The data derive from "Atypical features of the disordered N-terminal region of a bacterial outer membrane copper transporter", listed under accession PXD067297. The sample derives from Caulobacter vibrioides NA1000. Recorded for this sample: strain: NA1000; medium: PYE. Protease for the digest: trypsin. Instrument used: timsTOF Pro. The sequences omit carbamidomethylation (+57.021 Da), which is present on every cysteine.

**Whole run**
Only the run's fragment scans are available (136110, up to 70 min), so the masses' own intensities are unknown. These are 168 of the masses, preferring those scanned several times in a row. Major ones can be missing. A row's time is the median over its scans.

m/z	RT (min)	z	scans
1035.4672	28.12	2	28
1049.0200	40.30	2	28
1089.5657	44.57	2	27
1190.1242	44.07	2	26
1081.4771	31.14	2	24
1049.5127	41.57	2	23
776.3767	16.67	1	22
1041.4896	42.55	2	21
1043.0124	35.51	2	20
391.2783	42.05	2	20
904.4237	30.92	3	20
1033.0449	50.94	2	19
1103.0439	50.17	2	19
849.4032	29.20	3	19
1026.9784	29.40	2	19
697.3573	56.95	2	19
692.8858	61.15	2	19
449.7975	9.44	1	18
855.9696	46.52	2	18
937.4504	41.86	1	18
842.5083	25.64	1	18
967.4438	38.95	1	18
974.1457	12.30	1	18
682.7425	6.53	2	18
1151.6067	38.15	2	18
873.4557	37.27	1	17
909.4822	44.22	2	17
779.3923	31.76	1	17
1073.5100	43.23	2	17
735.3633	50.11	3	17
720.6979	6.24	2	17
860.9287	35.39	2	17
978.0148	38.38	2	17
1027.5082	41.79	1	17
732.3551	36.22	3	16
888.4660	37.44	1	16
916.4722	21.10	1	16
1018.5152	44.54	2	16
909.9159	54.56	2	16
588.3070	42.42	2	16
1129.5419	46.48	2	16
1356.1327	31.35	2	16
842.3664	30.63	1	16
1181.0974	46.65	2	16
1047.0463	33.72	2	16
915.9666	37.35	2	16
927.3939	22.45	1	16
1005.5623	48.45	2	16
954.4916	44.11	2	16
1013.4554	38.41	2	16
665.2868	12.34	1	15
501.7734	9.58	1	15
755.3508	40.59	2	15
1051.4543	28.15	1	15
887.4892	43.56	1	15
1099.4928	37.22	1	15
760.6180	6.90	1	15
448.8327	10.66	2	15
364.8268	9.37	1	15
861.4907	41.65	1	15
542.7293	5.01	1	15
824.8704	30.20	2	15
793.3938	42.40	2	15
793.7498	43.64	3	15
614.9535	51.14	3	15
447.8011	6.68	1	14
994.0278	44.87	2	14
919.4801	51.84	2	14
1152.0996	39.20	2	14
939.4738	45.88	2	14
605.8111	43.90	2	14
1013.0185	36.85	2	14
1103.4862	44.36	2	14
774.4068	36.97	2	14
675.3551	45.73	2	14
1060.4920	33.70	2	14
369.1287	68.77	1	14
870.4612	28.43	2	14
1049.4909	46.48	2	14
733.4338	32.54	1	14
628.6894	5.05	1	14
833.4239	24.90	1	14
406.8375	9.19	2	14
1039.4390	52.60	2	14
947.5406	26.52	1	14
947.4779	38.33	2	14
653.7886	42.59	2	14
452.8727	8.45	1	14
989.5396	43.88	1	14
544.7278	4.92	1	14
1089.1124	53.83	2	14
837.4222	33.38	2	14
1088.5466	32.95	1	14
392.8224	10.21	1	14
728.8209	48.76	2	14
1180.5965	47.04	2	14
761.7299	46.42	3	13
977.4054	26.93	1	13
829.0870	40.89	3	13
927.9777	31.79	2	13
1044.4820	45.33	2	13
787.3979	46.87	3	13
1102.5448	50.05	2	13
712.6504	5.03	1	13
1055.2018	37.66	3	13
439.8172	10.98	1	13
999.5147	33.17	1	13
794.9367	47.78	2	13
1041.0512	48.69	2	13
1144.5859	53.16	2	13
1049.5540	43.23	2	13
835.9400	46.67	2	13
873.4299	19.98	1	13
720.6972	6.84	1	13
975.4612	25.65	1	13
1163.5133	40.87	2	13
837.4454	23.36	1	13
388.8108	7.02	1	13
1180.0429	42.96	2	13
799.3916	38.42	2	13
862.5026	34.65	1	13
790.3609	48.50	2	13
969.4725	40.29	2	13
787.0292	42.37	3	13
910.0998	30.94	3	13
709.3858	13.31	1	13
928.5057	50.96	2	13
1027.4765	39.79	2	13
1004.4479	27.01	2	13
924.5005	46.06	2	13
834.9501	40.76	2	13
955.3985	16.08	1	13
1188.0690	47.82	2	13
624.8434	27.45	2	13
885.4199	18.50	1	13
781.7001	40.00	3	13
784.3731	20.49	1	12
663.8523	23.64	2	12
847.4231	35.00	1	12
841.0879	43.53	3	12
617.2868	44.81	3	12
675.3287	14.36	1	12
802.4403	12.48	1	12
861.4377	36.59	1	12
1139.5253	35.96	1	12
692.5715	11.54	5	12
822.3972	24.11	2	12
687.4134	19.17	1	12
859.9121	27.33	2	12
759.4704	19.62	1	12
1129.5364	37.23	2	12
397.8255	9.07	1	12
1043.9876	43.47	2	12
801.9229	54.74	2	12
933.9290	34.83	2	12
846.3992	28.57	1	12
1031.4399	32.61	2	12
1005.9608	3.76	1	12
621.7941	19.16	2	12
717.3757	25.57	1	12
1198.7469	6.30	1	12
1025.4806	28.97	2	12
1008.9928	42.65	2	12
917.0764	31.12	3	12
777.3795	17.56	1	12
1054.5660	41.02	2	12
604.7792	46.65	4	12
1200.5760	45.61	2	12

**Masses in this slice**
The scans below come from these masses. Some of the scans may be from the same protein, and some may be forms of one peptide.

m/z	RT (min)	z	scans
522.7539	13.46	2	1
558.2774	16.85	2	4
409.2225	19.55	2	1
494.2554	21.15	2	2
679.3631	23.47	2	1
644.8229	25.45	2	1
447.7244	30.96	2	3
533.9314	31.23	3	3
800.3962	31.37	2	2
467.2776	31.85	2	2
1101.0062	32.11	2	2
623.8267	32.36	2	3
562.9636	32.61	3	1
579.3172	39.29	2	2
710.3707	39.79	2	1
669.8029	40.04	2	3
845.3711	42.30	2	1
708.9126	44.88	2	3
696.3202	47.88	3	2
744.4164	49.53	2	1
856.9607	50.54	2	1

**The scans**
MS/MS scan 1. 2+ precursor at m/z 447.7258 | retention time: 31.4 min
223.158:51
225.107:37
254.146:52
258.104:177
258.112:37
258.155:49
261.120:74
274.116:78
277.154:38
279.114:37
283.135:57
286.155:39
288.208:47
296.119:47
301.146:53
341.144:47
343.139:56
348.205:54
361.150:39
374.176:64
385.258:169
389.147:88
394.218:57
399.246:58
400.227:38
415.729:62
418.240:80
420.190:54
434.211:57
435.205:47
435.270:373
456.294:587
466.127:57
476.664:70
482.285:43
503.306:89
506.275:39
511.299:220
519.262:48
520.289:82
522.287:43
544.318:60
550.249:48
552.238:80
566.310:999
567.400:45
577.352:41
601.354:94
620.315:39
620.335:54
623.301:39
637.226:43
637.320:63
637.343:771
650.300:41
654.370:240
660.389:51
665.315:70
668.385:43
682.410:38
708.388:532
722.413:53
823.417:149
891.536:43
Marked peaks: y(2) +LR 288.208; y(3) +F 435.270; y(4) +M 566.310; y(5) +A 637.343; y(6) +A 708.388; y(7) +D 823.417; b(3) +ADA 258.112; y(3)-NH3 418.240; y(5)-NH3 620.315; internal-DAAM 389.147
Peptide matches:
1) ADAAMFLR (99%)
Source protein: diguanylate cyclase (dgcA, A0A0H3CCZ8)

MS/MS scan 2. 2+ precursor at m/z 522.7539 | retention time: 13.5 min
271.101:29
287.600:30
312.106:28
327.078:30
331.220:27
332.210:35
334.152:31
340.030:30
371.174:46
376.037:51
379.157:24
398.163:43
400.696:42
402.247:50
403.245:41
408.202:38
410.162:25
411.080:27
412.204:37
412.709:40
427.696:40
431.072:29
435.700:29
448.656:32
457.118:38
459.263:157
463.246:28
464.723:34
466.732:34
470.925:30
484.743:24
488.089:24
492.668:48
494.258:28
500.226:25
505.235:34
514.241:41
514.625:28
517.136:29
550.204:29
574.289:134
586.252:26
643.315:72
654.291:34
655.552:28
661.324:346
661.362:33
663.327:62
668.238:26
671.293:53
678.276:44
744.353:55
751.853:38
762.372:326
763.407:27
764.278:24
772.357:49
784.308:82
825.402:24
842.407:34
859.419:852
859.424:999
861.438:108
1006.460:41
Marked peaks: y(4) 402.247; y(5) +G 459.263; y(6) +D 574.289; y(7) +S 661.324; y(8) +T 762.372; y(9) +P 859.424; b(6) 586.252; y(7)-H2O 643.315; y(8)-H2O 744.353; y(9)-NH3 842.407; prec-NH3(2+) 514.241
Peptide matches:
1) GQPTSDGAGVR (99%)
Source protein: Pirin-like protein CC_0481 (CC_0481, P58112)

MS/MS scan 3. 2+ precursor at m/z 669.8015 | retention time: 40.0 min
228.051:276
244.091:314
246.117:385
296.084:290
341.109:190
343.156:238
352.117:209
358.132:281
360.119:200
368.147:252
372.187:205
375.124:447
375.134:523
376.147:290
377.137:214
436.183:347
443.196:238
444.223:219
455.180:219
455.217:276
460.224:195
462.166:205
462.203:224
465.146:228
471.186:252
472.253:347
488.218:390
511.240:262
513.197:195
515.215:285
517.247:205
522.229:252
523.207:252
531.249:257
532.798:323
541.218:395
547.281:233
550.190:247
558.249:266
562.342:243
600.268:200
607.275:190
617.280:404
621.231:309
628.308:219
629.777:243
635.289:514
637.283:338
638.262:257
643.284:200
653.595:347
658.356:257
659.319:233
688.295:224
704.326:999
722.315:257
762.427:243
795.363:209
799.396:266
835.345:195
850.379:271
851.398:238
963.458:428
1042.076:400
Marked peaks: y(3) +NNE 376.147; y(6) +AGL 617.280; y(7) +S 704.326; y(8) +F 851.398; b(3) +MDQ 375.134; b(4) +L 488.218; b(5) +F 635.289; b(6) +S 722.315; b(8) +AG 850.379; b(9) +L 963.458; y(2)-H2O 244.091; y(3)-H2O 358.132; y(6)-NH3 600.268; b(4)-NH3 471.186; a(4) 460.224
Peptide matches:
1) MDQLFSAGLNNE (99%)
Source protein: TonB-dependent receptor (CCNA_01830, A0A0H3CAE7)

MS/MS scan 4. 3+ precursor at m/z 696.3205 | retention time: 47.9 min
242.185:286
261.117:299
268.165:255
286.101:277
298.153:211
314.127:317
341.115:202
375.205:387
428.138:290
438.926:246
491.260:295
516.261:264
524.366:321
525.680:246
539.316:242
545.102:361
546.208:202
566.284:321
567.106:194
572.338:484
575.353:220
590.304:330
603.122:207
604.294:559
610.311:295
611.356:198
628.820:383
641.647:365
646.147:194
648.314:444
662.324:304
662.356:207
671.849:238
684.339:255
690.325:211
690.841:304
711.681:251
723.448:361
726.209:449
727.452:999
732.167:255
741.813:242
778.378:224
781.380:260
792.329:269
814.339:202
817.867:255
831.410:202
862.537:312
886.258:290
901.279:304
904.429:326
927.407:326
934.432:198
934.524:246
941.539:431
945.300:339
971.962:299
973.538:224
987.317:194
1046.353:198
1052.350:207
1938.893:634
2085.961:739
Marked peaks: -
Peptide matches: unidentified

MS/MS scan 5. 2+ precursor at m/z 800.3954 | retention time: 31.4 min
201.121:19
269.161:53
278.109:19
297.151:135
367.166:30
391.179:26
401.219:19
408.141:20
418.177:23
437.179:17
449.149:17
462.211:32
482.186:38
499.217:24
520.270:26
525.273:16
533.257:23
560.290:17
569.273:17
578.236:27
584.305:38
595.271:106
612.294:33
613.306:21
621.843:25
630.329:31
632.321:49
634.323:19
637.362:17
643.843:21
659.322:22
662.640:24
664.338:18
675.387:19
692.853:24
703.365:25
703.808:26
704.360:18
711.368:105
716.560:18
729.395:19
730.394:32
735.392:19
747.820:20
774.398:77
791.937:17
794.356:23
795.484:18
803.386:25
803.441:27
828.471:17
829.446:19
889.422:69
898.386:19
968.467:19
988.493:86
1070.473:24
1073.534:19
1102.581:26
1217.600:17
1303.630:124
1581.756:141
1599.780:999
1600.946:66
Marked peaks: y(7) 703.365; y(8) +A 774.398; b(5) 632.321; b(9) 968.467; prec 1599.780
Peptide matches:
1) VNDRFGHAAGDEALK (65%)
Source protein: diguanylate cyclase (dgcA, A0A0H3CCZ8), if the peptide is right

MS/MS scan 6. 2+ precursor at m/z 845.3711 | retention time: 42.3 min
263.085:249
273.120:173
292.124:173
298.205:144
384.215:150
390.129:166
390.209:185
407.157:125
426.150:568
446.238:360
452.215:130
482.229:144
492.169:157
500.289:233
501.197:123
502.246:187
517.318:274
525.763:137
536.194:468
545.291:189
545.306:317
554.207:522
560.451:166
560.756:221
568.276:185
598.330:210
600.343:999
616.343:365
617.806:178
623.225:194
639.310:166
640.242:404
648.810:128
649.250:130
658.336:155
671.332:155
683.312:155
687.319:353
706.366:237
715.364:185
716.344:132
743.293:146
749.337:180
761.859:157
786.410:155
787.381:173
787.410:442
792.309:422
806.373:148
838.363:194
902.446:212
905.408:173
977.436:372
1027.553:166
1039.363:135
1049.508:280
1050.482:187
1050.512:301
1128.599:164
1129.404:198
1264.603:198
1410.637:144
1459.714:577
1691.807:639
Marked peaks: y(2) +DE 263.085; y(3) +Y 426.150; y(4) +Q 554.207; b(4) 446.238; b(5) +V 545.306; b(6) +A 616.343; b(9) +DNG 902.446; b(10) +F 1049.508; b(12) +SQ 1264.603; y(4)-H2O 536.194; y(5)-H2O 623.225; b(6)-H2O 598.330; b(13)-NH3 1410.637; internal-QYD 407.157; b(10)+i 1050.512
Peptide matches:
1) IGFQVADNGFSQYDE (99%)
Source protein: TonB-dependent receptor (CCNA_01830, A0A0H3CAE7)

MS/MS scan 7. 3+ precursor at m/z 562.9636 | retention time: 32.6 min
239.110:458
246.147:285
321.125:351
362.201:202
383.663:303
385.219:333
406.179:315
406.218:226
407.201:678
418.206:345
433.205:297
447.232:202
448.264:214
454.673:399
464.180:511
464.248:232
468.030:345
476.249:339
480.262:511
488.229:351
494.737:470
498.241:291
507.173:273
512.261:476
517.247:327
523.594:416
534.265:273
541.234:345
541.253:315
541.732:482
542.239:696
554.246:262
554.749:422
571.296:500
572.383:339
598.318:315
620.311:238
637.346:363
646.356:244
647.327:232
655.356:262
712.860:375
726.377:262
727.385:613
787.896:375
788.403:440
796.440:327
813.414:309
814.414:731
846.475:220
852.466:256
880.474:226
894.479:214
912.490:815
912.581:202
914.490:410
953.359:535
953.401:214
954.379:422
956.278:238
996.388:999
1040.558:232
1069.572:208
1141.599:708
Marked peaks: y(3) +HTK 385.219; y(6) +GVN 655.356; y(7) +A 726.377; y(8) +S 813.414; y(9) +V 912.490; y(10) +Q 1040.558; y(11) +T 1141.599; y(11)(2+) 571.296; b(4) 433.205; b(6) +IT 647.327; y(6)-H2O 637.346; y(9)-H2O 894.479; y(10)-NH3(2+) 512.261
Peptide matches:
1) LDGFITQVSAGVNHTK (99%)
Source protein: TonB-dependent receptor (CCNA_01830, A0A0H3CAE7)

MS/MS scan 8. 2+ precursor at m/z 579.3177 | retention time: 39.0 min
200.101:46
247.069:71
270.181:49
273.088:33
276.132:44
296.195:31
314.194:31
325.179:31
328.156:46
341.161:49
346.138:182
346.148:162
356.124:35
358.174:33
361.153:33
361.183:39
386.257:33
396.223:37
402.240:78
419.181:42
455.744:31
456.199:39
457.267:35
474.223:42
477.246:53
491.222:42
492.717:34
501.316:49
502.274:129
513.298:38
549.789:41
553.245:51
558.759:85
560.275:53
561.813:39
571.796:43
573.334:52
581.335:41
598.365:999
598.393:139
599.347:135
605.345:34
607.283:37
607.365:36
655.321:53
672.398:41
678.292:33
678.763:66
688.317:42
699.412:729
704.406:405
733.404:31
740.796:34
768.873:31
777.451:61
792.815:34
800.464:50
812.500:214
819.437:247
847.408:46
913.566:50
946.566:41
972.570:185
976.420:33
Marked peaks: y(3) +LNR 402.240; y(4) +V 501.316; y(5) +P 598.365; y(6) +T 699.412; y(7) +L 812.500; b(3) +MDV 346.148; b(5) +LT 560.275; y(5)-NH3 581.335
Peptide matches:
1) MDVLTPVLNR (99%)
Source protein: diguanylate cyclase (dgcA, A0A0H3CCZ8)

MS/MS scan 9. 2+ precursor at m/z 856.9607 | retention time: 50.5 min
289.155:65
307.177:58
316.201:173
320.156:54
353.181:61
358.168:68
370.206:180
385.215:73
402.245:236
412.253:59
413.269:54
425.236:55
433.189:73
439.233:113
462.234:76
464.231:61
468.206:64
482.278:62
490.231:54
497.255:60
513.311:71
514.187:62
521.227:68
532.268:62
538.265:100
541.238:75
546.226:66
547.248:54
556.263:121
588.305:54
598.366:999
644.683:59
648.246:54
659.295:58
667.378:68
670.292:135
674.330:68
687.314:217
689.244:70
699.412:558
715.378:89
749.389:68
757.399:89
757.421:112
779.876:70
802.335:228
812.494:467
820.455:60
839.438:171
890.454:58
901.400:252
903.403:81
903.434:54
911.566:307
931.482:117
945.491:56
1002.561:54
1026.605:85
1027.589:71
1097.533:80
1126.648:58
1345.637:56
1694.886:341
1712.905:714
Against scan 8, this peptide measures about 555.29 Da heavier. The peaks in common include scan 8's y(3), y(5), y(6) and y(7).
Marked peaks: y(3) +LNR 402.245; y(5) +PV 598.366; y(6) +T 699.412; y(7) +L 812.494; y(8) +V 911.566; y(9) +D 1026.605; y(14)(2+) 757.399; b(4) 370.206; b(6) +AD 556.263; b(7) +M 687.314; b(8) +D 802.335; b(9) +V 901.400; y(3)-NH3 385.215; b(4)-NH3 353.181; b(6)-H2O 538.265; b(7)-NH3 670.292; b(11)-H2O 1097.533
Peptide matches:
1) AQGLADMDVLTPVLNR (90%)
Source protein: diguanylate cyclase (dgcA, A0A0H3CCZ8)

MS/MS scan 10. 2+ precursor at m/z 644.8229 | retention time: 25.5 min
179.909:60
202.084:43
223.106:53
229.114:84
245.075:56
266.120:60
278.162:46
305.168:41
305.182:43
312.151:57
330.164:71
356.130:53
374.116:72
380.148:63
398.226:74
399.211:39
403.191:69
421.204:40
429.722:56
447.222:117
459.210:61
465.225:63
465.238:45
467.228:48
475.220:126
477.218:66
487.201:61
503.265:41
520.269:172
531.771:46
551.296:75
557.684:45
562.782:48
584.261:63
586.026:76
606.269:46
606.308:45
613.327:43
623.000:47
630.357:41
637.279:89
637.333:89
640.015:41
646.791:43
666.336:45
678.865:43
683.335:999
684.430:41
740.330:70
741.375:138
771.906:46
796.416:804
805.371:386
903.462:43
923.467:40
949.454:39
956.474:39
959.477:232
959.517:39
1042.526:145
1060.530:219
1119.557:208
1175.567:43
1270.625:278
Marked peaks: y(3) +TGK 305.182; y(5) +SQ 520.269; y(6) +Y 683.335; y(7) +I 796.416; y(8) +Y 959.477; y(9) +T 1060.530; y(10) +D 1175.567; b(2) +LD 229.114; b(3) +T 330.164; b(5) +YI 606.308; y(9)-H2O 1042.526; b(3)-H2O 312.151; b(4)-H2O 475.220
Peptide matches:
1) LDTYIYSQTGK (99%)
Source protein: TonB-dependent receptor (CCNA_01830, A0A0H3CAE7)

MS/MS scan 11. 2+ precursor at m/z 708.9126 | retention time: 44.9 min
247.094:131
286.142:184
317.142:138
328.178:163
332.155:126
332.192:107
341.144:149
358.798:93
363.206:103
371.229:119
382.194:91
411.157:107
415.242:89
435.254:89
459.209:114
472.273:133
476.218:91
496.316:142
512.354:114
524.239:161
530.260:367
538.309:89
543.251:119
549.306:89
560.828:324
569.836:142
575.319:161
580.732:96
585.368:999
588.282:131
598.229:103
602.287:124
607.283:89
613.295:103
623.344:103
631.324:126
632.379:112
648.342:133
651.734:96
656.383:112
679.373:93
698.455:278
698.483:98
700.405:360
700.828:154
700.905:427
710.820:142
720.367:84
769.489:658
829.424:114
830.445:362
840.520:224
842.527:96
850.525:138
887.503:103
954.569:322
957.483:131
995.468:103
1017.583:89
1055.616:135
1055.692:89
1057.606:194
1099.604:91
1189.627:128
Marked peaks: y(5) 585.368; y(6) +L 698.455; y(7) +A 769.489; y(8) +A 840.520; y(9) +N 954.569; y(10) +T 1055.616; y(11)-H2O(2+) 569.836; prec-NH3(2+) 700.405; internal-TTN 317.142; prec-NH3(2+)+i 700.905
Peptide matches:
1) FLTTNAALPLTVR (99%)
Source protein: Putative auto-transporter adhesin head GIN domain-containing protein (CCNA_01303, A0A0H3C707)

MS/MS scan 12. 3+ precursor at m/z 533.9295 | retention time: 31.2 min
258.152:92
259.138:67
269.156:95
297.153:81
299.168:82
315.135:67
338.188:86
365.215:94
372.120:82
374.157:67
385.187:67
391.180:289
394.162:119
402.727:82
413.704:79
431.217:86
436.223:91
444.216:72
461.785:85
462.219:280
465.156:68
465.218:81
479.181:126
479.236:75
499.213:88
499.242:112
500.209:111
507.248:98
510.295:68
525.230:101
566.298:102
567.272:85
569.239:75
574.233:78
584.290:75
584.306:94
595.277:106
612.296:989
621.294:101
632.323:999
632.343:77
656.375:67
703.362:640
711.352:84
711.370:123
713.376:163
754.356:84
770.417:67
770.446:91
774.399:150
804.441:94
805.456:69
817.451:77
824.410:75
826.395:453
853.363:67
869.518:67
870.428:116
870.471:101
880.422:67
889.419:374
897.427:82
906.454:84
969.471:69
Marked peaks: y(7) 703.362; y(8) +A 774.399; b(5) 632.323; b(7) +GH 826.395; b(7)(2+) 413.704; b(8) +A 897.427; b(8)-NH3 880.422
Peptide matches:
1) VNDRFGHAAGDEALK (40%)
Source protein: diguanylate cyclase (dgcA, A0A0H3CCZ8), if the peptide is right

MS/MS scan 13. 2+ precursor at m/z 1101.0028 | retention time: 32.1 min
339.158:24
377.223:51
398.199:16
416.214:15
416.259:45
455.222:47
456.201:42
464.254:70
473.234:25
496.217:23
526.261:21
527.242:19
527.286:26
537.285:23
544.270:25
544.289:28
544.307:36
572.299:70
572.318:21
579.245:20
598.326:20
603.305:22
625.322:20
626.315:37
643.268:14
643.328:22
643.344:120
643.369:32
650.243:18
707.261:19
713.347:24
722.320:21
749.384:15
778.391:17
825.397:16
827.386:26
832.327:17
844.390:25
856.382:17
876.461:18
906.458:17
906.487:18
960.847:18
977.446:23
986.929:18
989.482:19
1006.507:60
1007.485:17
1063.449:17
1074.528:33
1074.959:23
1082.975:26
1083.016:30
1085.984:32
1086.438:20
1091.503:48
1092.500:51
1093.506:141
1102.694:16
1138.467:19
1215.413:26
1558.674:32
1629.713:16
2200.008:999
Marked peaks: y(3) +MVK 377.223; y(4) +S 464.254; y(7) +Q[Deamidated]NA 778.391; y(9) +TQ 1007.485; y(14) 1558.674; y(15) +A 1629.713; b(5) 473.234; b(6) +V 572.299; b(7) +A 643.344; y(9)-H2O 989.482; y(16)-NH3(2+) 856.382; b(5)-H2O 455.222; b(5)-NH3 456.201; b(7)-H2O 625.322; b(7)-NH3 626.315; b(8)-NH3 713.347; b(9)-NH3 844.390; a(6) 544.307; prec-NH3(2+) 1092.500
Peptide matches:
1) QVSSAVASMDSMTQQ[Deamidated]NASMVK (40%)
2) QVSSAVASMDSMTQQN[Deamidated]ASMVK (25%)
3) QVSSAVASMDSMTQQNASMVK picked at isotope +1 (15%)
4) QVSSAVASMDSMTQ[Deamidated]QNASMVK (10%)
Source protein: Methyl-accepting chemotaxis protein (CCNA_03247, A0A0H3CEE6)

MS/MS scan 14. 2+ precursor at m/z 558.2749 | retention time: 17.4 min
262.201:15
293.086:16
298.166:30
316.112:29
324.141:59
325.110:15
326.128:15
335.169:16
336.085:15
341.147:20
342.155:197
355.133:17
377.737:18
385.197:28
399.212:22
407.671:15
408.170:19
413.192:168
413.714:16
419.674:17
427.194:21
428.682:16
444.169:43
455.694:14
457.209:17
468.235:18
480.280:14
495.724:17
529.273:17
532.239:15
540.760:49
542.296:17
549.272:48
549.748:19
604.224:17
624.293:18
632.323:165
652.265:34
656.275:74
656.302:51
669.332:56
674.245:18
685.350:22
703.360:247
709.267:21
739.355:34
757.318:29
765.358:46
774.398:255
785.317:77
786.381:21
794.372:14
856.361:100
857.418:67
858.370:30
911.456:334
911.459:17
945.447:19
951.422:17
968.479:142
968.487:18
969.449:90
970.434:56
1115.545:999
Marked peaks: y(6) 632.323; y(7) +A 703.360; y(8) +A 774.398; y(9) +H 911.459; y(10) +G 968.479; b(3) +FGH 342.155; b(4) +A 413.192; b(7) +AGD 656.275; b(8) +E 785.317; b(9) +A 856.361; b(9)(2+) 428.682; b(10) +L 969.449; y(7)-H2O 685.350; b(3)-H2O 324.141; b(9)-H2O(2+) 419.674; b(10)-H2O 951.422; a(4) 385.197; prec-H2O(2+) 549.272; prec 1115.545; internal-DEA 316.112
Peptide matches:
1) FGHAAGDEALK (99%)
Source protein: diguanylate cyclase (dgcA, A0A0H3CCZ8)

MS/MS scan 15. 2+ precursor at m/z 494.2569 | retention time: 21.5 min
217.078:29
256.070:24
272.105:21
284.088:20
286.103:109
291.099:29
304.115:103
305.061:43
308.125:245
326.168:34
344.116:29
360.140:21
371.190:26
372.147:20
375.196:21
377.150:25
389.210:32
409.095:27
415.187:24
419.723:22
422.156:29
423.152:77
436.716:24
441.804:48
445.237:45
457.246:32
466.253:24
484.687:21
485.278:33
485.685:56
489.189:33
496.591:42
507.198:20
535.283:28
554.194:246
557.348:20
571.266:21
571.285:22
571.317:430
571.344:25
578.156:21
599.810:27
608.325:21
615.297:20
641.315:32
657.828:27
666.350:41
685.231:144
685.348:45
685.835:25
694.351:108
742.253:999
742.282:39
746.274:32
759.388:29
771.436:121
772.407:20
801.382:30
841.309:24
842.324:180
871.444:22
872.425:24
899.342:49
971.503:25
Marked peaks: y(3) +EAR 375.196; y(5) +PV 571.317; y(7) +SI 771.436; b(2) +TD 217.078; b(3) +S 304.115; y(4)-NH3 457.246; b(3)-H2O 286.103
Peptide matches:
1) TDSIPVEAR (90%)
Source protein: Pirin-like protein CC_0481 (CC_0481, P58112)

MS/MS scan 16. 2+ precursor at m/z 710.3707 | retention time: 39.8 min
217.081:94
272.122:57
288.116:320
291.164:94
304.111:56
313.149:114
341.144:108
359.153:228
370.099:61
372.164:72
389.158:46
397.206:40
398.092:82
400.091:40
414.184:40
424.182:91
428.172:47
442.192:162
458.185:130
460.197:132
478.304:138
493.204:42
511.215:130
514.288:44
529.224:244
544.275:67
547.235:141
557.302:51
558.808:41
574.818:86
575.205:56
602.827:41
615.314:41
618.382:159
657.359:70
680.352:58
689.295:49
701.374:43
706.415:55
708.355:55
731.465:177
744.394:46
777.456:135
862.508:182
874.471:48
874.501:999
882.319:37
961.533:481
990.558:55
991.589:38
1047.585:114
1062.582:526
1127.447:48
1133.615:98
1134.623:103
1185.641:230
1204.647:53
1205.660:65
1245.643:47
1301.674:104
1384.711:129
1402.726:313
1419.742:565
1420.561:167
Marked peaks: y(3) +GSK 291.164; y(6) +TLI 618.382; y(7) +L 731.465; y(8) +M 862.508; y(9) +Q 990.558; y(10) +G 1047.585; y(11)(2+) +T 574.818; b(3) +VGD 272.122; b(7) 689.295; y(12)-H2O 1245.643; prec-H2O(2+) 701.374; prec 1419.742
Peptide matches:
1) VGDTGQMLTLIGSK (90%)
Source protein: Methyl-accepting chemotaxis protein (CCNA_03247, A0A0H3CEE6)
Likely interfering peptide: TDAATSPALDFIAK (2+), giving b(2) 217.081; b(3) 288.116; b(4) 359.153; y(4) 478.304; b(6) 547.235; y(6) 706.415; y(8) 874.501; y(9) 961.533; y(10) 1062.582; y(11) 1133.615

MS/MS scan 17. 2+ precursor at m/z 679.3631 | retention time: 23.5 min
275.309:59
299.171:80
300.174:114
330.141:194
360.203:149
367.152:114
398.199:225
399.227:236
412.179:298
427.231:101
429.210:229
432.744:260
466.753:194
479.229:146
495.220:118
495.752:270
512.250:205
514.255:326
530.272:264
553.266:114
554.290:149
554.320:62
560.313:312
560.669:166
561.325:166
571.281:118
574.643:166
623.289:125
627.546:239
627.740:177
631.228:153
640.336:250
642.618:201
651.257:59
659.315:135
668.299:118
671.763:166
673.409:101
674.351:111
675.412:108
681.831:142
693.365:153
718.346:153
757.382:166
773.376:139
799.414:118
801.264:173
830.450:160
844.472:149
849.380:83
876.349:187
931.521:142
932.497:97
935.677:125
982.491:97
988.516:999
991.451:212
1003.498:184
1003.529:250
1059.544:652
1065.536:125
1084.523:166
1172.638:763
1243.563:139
Marked peaks: y(4) 360.203; y(6) +TV 560.313; y(7) +I 673.409; y(9) +GN 844.472; y(11) +GS 988.516; y(12) +A 1059.544; y(12)(2+) 530.272; y(13) +I 1172.638; b(3) +ANI 299.171; b(5) +AG 427.231; b(6) +S 514.255; b(7) +G 571.281; b(7)-H2O 553.266; b(8)-NH3 668.299
Peptide matches:
1) ANIAGSGNITVAGGR (99%)
Source protein: Putative auto-transporter adhesin head GIN domain-containing protein (CCNA_01303, A0A0H3C707)

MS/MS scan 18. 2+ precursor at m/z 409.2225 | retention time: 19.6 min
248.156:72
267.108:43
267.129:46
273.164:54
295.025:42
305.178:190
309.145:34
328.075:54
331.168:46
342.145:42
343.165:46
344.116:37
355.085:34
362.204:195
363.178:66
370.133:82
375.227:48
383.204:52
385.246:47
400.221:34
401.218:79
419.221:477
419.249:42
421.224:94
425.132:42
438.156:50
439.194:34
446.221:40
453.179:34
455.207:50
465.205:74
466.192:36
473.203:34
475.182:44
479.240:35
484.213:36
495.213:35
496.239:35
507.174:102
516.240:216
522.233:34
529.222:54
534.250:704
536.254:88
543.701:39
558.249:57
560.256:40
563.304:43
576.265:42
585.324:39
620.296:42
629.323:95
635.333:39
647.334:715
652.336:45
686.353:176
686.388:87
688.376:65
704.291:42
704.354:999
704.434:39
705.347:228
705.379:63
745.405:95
Marked peaks: y(2) +TK 248.156; y(3) +G 305.178; y(4) +G 362.204; y(5) +G 419.221; y(6) +D 534.250; y(7) +L 647.334; y(8) +G 704.354; y(5)-H2O 401.218; y(6)-H2O 516.240; y(7)-H2O 629.323; y(8)-H2O 686.353; prec-H2O(2+) 400.221
Peptide matches:
1) LGLDGGGTK (99%)
Source protein: TonB-dependent receptor (CCNA_01830, A0A0H3CAE7)

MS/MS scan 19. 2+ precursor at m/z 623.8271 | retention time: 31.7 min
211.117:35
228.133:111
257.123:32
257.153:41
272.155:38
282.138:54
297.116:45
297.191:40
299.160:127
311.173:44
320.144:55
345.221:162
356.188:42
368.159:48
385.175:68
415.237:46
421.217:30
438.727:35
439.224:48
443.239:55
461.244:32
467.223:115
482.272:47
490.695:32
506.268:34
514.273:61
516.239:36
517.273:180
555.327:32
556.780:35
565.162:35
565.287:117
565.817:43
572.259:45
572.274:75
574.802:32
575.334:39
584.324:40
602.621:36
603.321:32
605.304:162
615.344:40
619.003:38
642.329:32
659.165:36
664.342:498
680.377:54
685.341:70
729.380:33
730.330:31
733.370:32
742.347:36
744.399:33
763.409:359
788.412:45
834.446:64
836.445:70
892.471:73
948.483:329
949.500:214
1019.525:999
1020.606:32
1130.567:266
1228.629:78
Marked peaks: y(3) +IGR 345.221; y(5) +GD 517.273; y(6) +F 664.342; y(7) +V 763.409; y(8) +A 834.446; y(10) +GG 948.483; y(11) +A 1019.525; b(2) +VQ 228.133; b(4) +AG 356.188; y(12)-NH3 1130.567; y(12)-H2O(2+) 565.287; b(6)-NH3 467.223; internal-QAG 257.123
Peptide matches:
1) VQAGGAVFGDIGR (99%)
Source protein: Putative auto-transporter adhesin head GIN domain-containing protein (CCNA_01303, A0A0H3C707)

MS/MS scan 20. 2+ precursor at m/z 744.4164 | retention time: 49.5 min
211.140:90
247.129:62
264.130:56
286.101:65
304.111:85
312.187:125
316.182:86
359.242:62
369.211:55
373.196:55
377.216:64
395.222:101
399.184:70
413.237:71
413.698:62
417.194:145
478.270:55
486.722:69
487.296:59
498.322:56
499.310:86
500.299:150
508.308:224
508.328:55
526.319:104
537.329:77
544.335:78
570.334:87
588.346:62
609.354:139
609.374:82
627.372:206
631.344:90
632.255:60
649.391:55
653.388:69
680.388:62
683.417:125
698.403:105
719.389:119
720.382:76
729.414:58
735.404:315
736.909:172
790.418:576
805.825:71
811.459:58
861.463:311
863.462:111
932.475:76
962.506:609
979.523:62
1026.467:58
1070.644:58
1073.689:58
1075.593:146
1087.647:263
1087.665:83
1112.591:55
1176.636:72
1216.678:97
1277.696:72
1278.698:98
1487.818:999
Marked peaks: y(3) +LAR 359.242; y(4) +Q 487.296; y(5) +T 588.346; y(6) +M 719.389; y(7) +A 790.418; y(8) +A 861.463; y(9) +T 962.506; y(10) +L 1075.593; y(11) +T 1176.636; y(12) +T 1277.696; b(2) +PI 211.140; b(3) +T 312.187; b(4) +T 413.237; b(5) +L 526.319; b(6) +T 627.372; b(7) +A 698.403; y(5)-H2O 570.334; b(4)-H2O 395.222; b(5)-H2O 508.308; b(6)-H2O 609.354; b(7)-H2O 680.388; prec-H2O(2+) 735.404; prec 1487.818; y(12)+i 1278.698
Peptide matches:
1) PITTLTAAMTQLAR (99%)
Source protein: Methyl-accepting chemotaxis protein (CCNA_03247, A0A0H3CEE6)

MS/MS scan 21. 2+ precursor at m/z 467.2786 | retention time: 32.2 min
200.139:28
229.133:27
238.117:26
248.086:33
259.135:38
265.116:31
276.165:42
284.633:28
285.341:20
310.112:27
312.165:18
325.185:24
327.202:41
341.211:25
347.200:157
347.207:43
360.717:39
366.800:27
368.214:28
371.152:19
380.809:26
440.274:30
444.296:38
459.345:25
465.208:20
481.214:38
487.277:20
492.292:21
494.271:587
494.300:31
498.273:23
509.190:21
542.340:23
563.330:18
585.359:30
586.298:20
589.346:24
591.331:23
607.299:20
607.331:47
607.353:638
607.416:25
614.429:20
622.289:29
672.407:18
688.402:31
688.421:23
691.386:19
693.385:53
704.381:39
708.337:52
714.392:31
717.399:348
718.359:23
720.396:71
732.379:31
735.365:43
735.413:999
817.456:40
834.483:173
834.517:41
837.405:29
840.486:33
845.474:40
Marked peaks: y(2) +TR 276.165; y(3) +A 347.207; y(4) +F 494.271; y(5) +L 607.353; y(6) +Q 735.413; y(6)(2+) 368.214; y(7) +V 834.483; b(3) +VVQ 327.202; y(2)-NH3 259.135; y(5)-H2O 589.346; y(6)-H2O 717.399; y(7)-NH3 817.456
Peptide matches:
1) VVQLFATR (99%)
Source protein: TonB-dependent receptor (CCNA_01830, A0A0H3CAE7)

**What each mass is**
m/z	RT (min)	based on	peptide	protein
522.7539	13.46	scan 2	GQPTSDGAGVR	CC_0481
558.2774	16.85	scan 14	FGHAAGDEALK	dgcA
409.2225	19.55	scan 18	LGLDGGGTK	TonB-dependent receptor (A0A0H3CAE7)
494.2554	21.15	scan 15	TDSIPVEAR	CC_0481
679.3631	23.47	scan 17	ANIAGSGNITVAGGR	Putative auto-transporter adhesin head GIN domain-containing protein (A0A0H3C707)
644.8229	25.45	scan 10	LDTYIYSQTGK	TonB-dependent receptor (A0A0H3CAE7)
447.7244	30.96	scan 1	ADAAMFLR	dgcA
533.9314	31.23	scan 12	VNDRFGHAAGDEALK (only a guess)	dgcA, if the peptide is right
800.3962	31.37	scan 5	VNDRFGHAAGDEALK (uncertain)	dgcA, if the peptide is right
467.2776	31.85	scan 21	VVQLFATR	TonB-dependent receptor (A0A0H3CAE7)
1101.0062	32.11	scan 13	QVSSAVASMDSMTQQ[Deamidated]NASMVK (modification uncertain)	Methyl-accepting chemotaxis protein (A0A0H3CEE6)
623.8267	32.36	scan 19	VQAGGAVFGDIGR	Putative auto-transporter adhesin head GIN domain-containing protein (A0A0H3C707)
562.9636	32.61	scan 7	LDGFITQVSAGVNHTK	TonB-dependent receptor (A0A0H3CAE7)
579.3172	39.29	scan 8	MDVLTPVLNR	dgcA
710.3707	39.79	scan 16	VGDTGQMLTLIGSK	Methyl-accepting chemotaxis protein (A0A0H3CEE6)
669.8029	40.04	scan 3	MDQLFSAGLNNE	TonB-dependent receptor (A0A0H3CAE7)
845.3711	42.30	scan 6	IGFQVADNGFSQYDE	TonB-dependent receptor (A0A0H3CAE7)
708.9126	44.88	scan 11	FLTTNAALPLTVR	Putative auto-transporter adhesin head GIN domain-containing protein (A0A0H3C707)
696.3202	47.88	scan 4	unlabelled	-
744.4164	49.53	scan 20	PITTLTAAMTQLAR	Methyl-accepting chemotaxis protein (A0A0H3CEE6)
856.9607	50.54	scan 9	AQGLADMDVLTPVLNR	dgcA

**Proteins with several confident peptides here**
- Scans 1, 8, 9 and 14: 4 peptides of diguanylate cyclase (dgcA, A0A0H3CCZ8). These scans cover residues 79-94, 132-142 and 225-232 of its 237 residues. Scans 5 and 12 may belong here too.
- Scans 2 and 15: 2 peptides of Pirin-like protein CC_0481 (CC_0481, P58112). These scans cover residues 12-22 and 139-147 of its 276 residues.
- Scans 3, 6, 7, 10, 18 and 21: 6 peptides of TonB-dependent receptor (CCNA_01830, A0A0H3CAE7). These scans cover residues 365-376, 428-442, 489-504, 736-746, 867-874 and 919-927 of its 953 residues.
- Scans 11, 17 and 19: 3 peptides of Putative auto-transporter adhesin head GIN domain-containing protein (CCNA_01303, A0A0H3C707). These scans cover residues 49-61, 116-128 and 209-223 of its 279 residues.
- Scans 13, 16 and 20: 3 peptides of Methyl-accepting chemotaxis protein (CCNA_03247, A0A0H3CEE6). These scans cover residues 218-231, 508-521 and 545-565 of its 613 residues.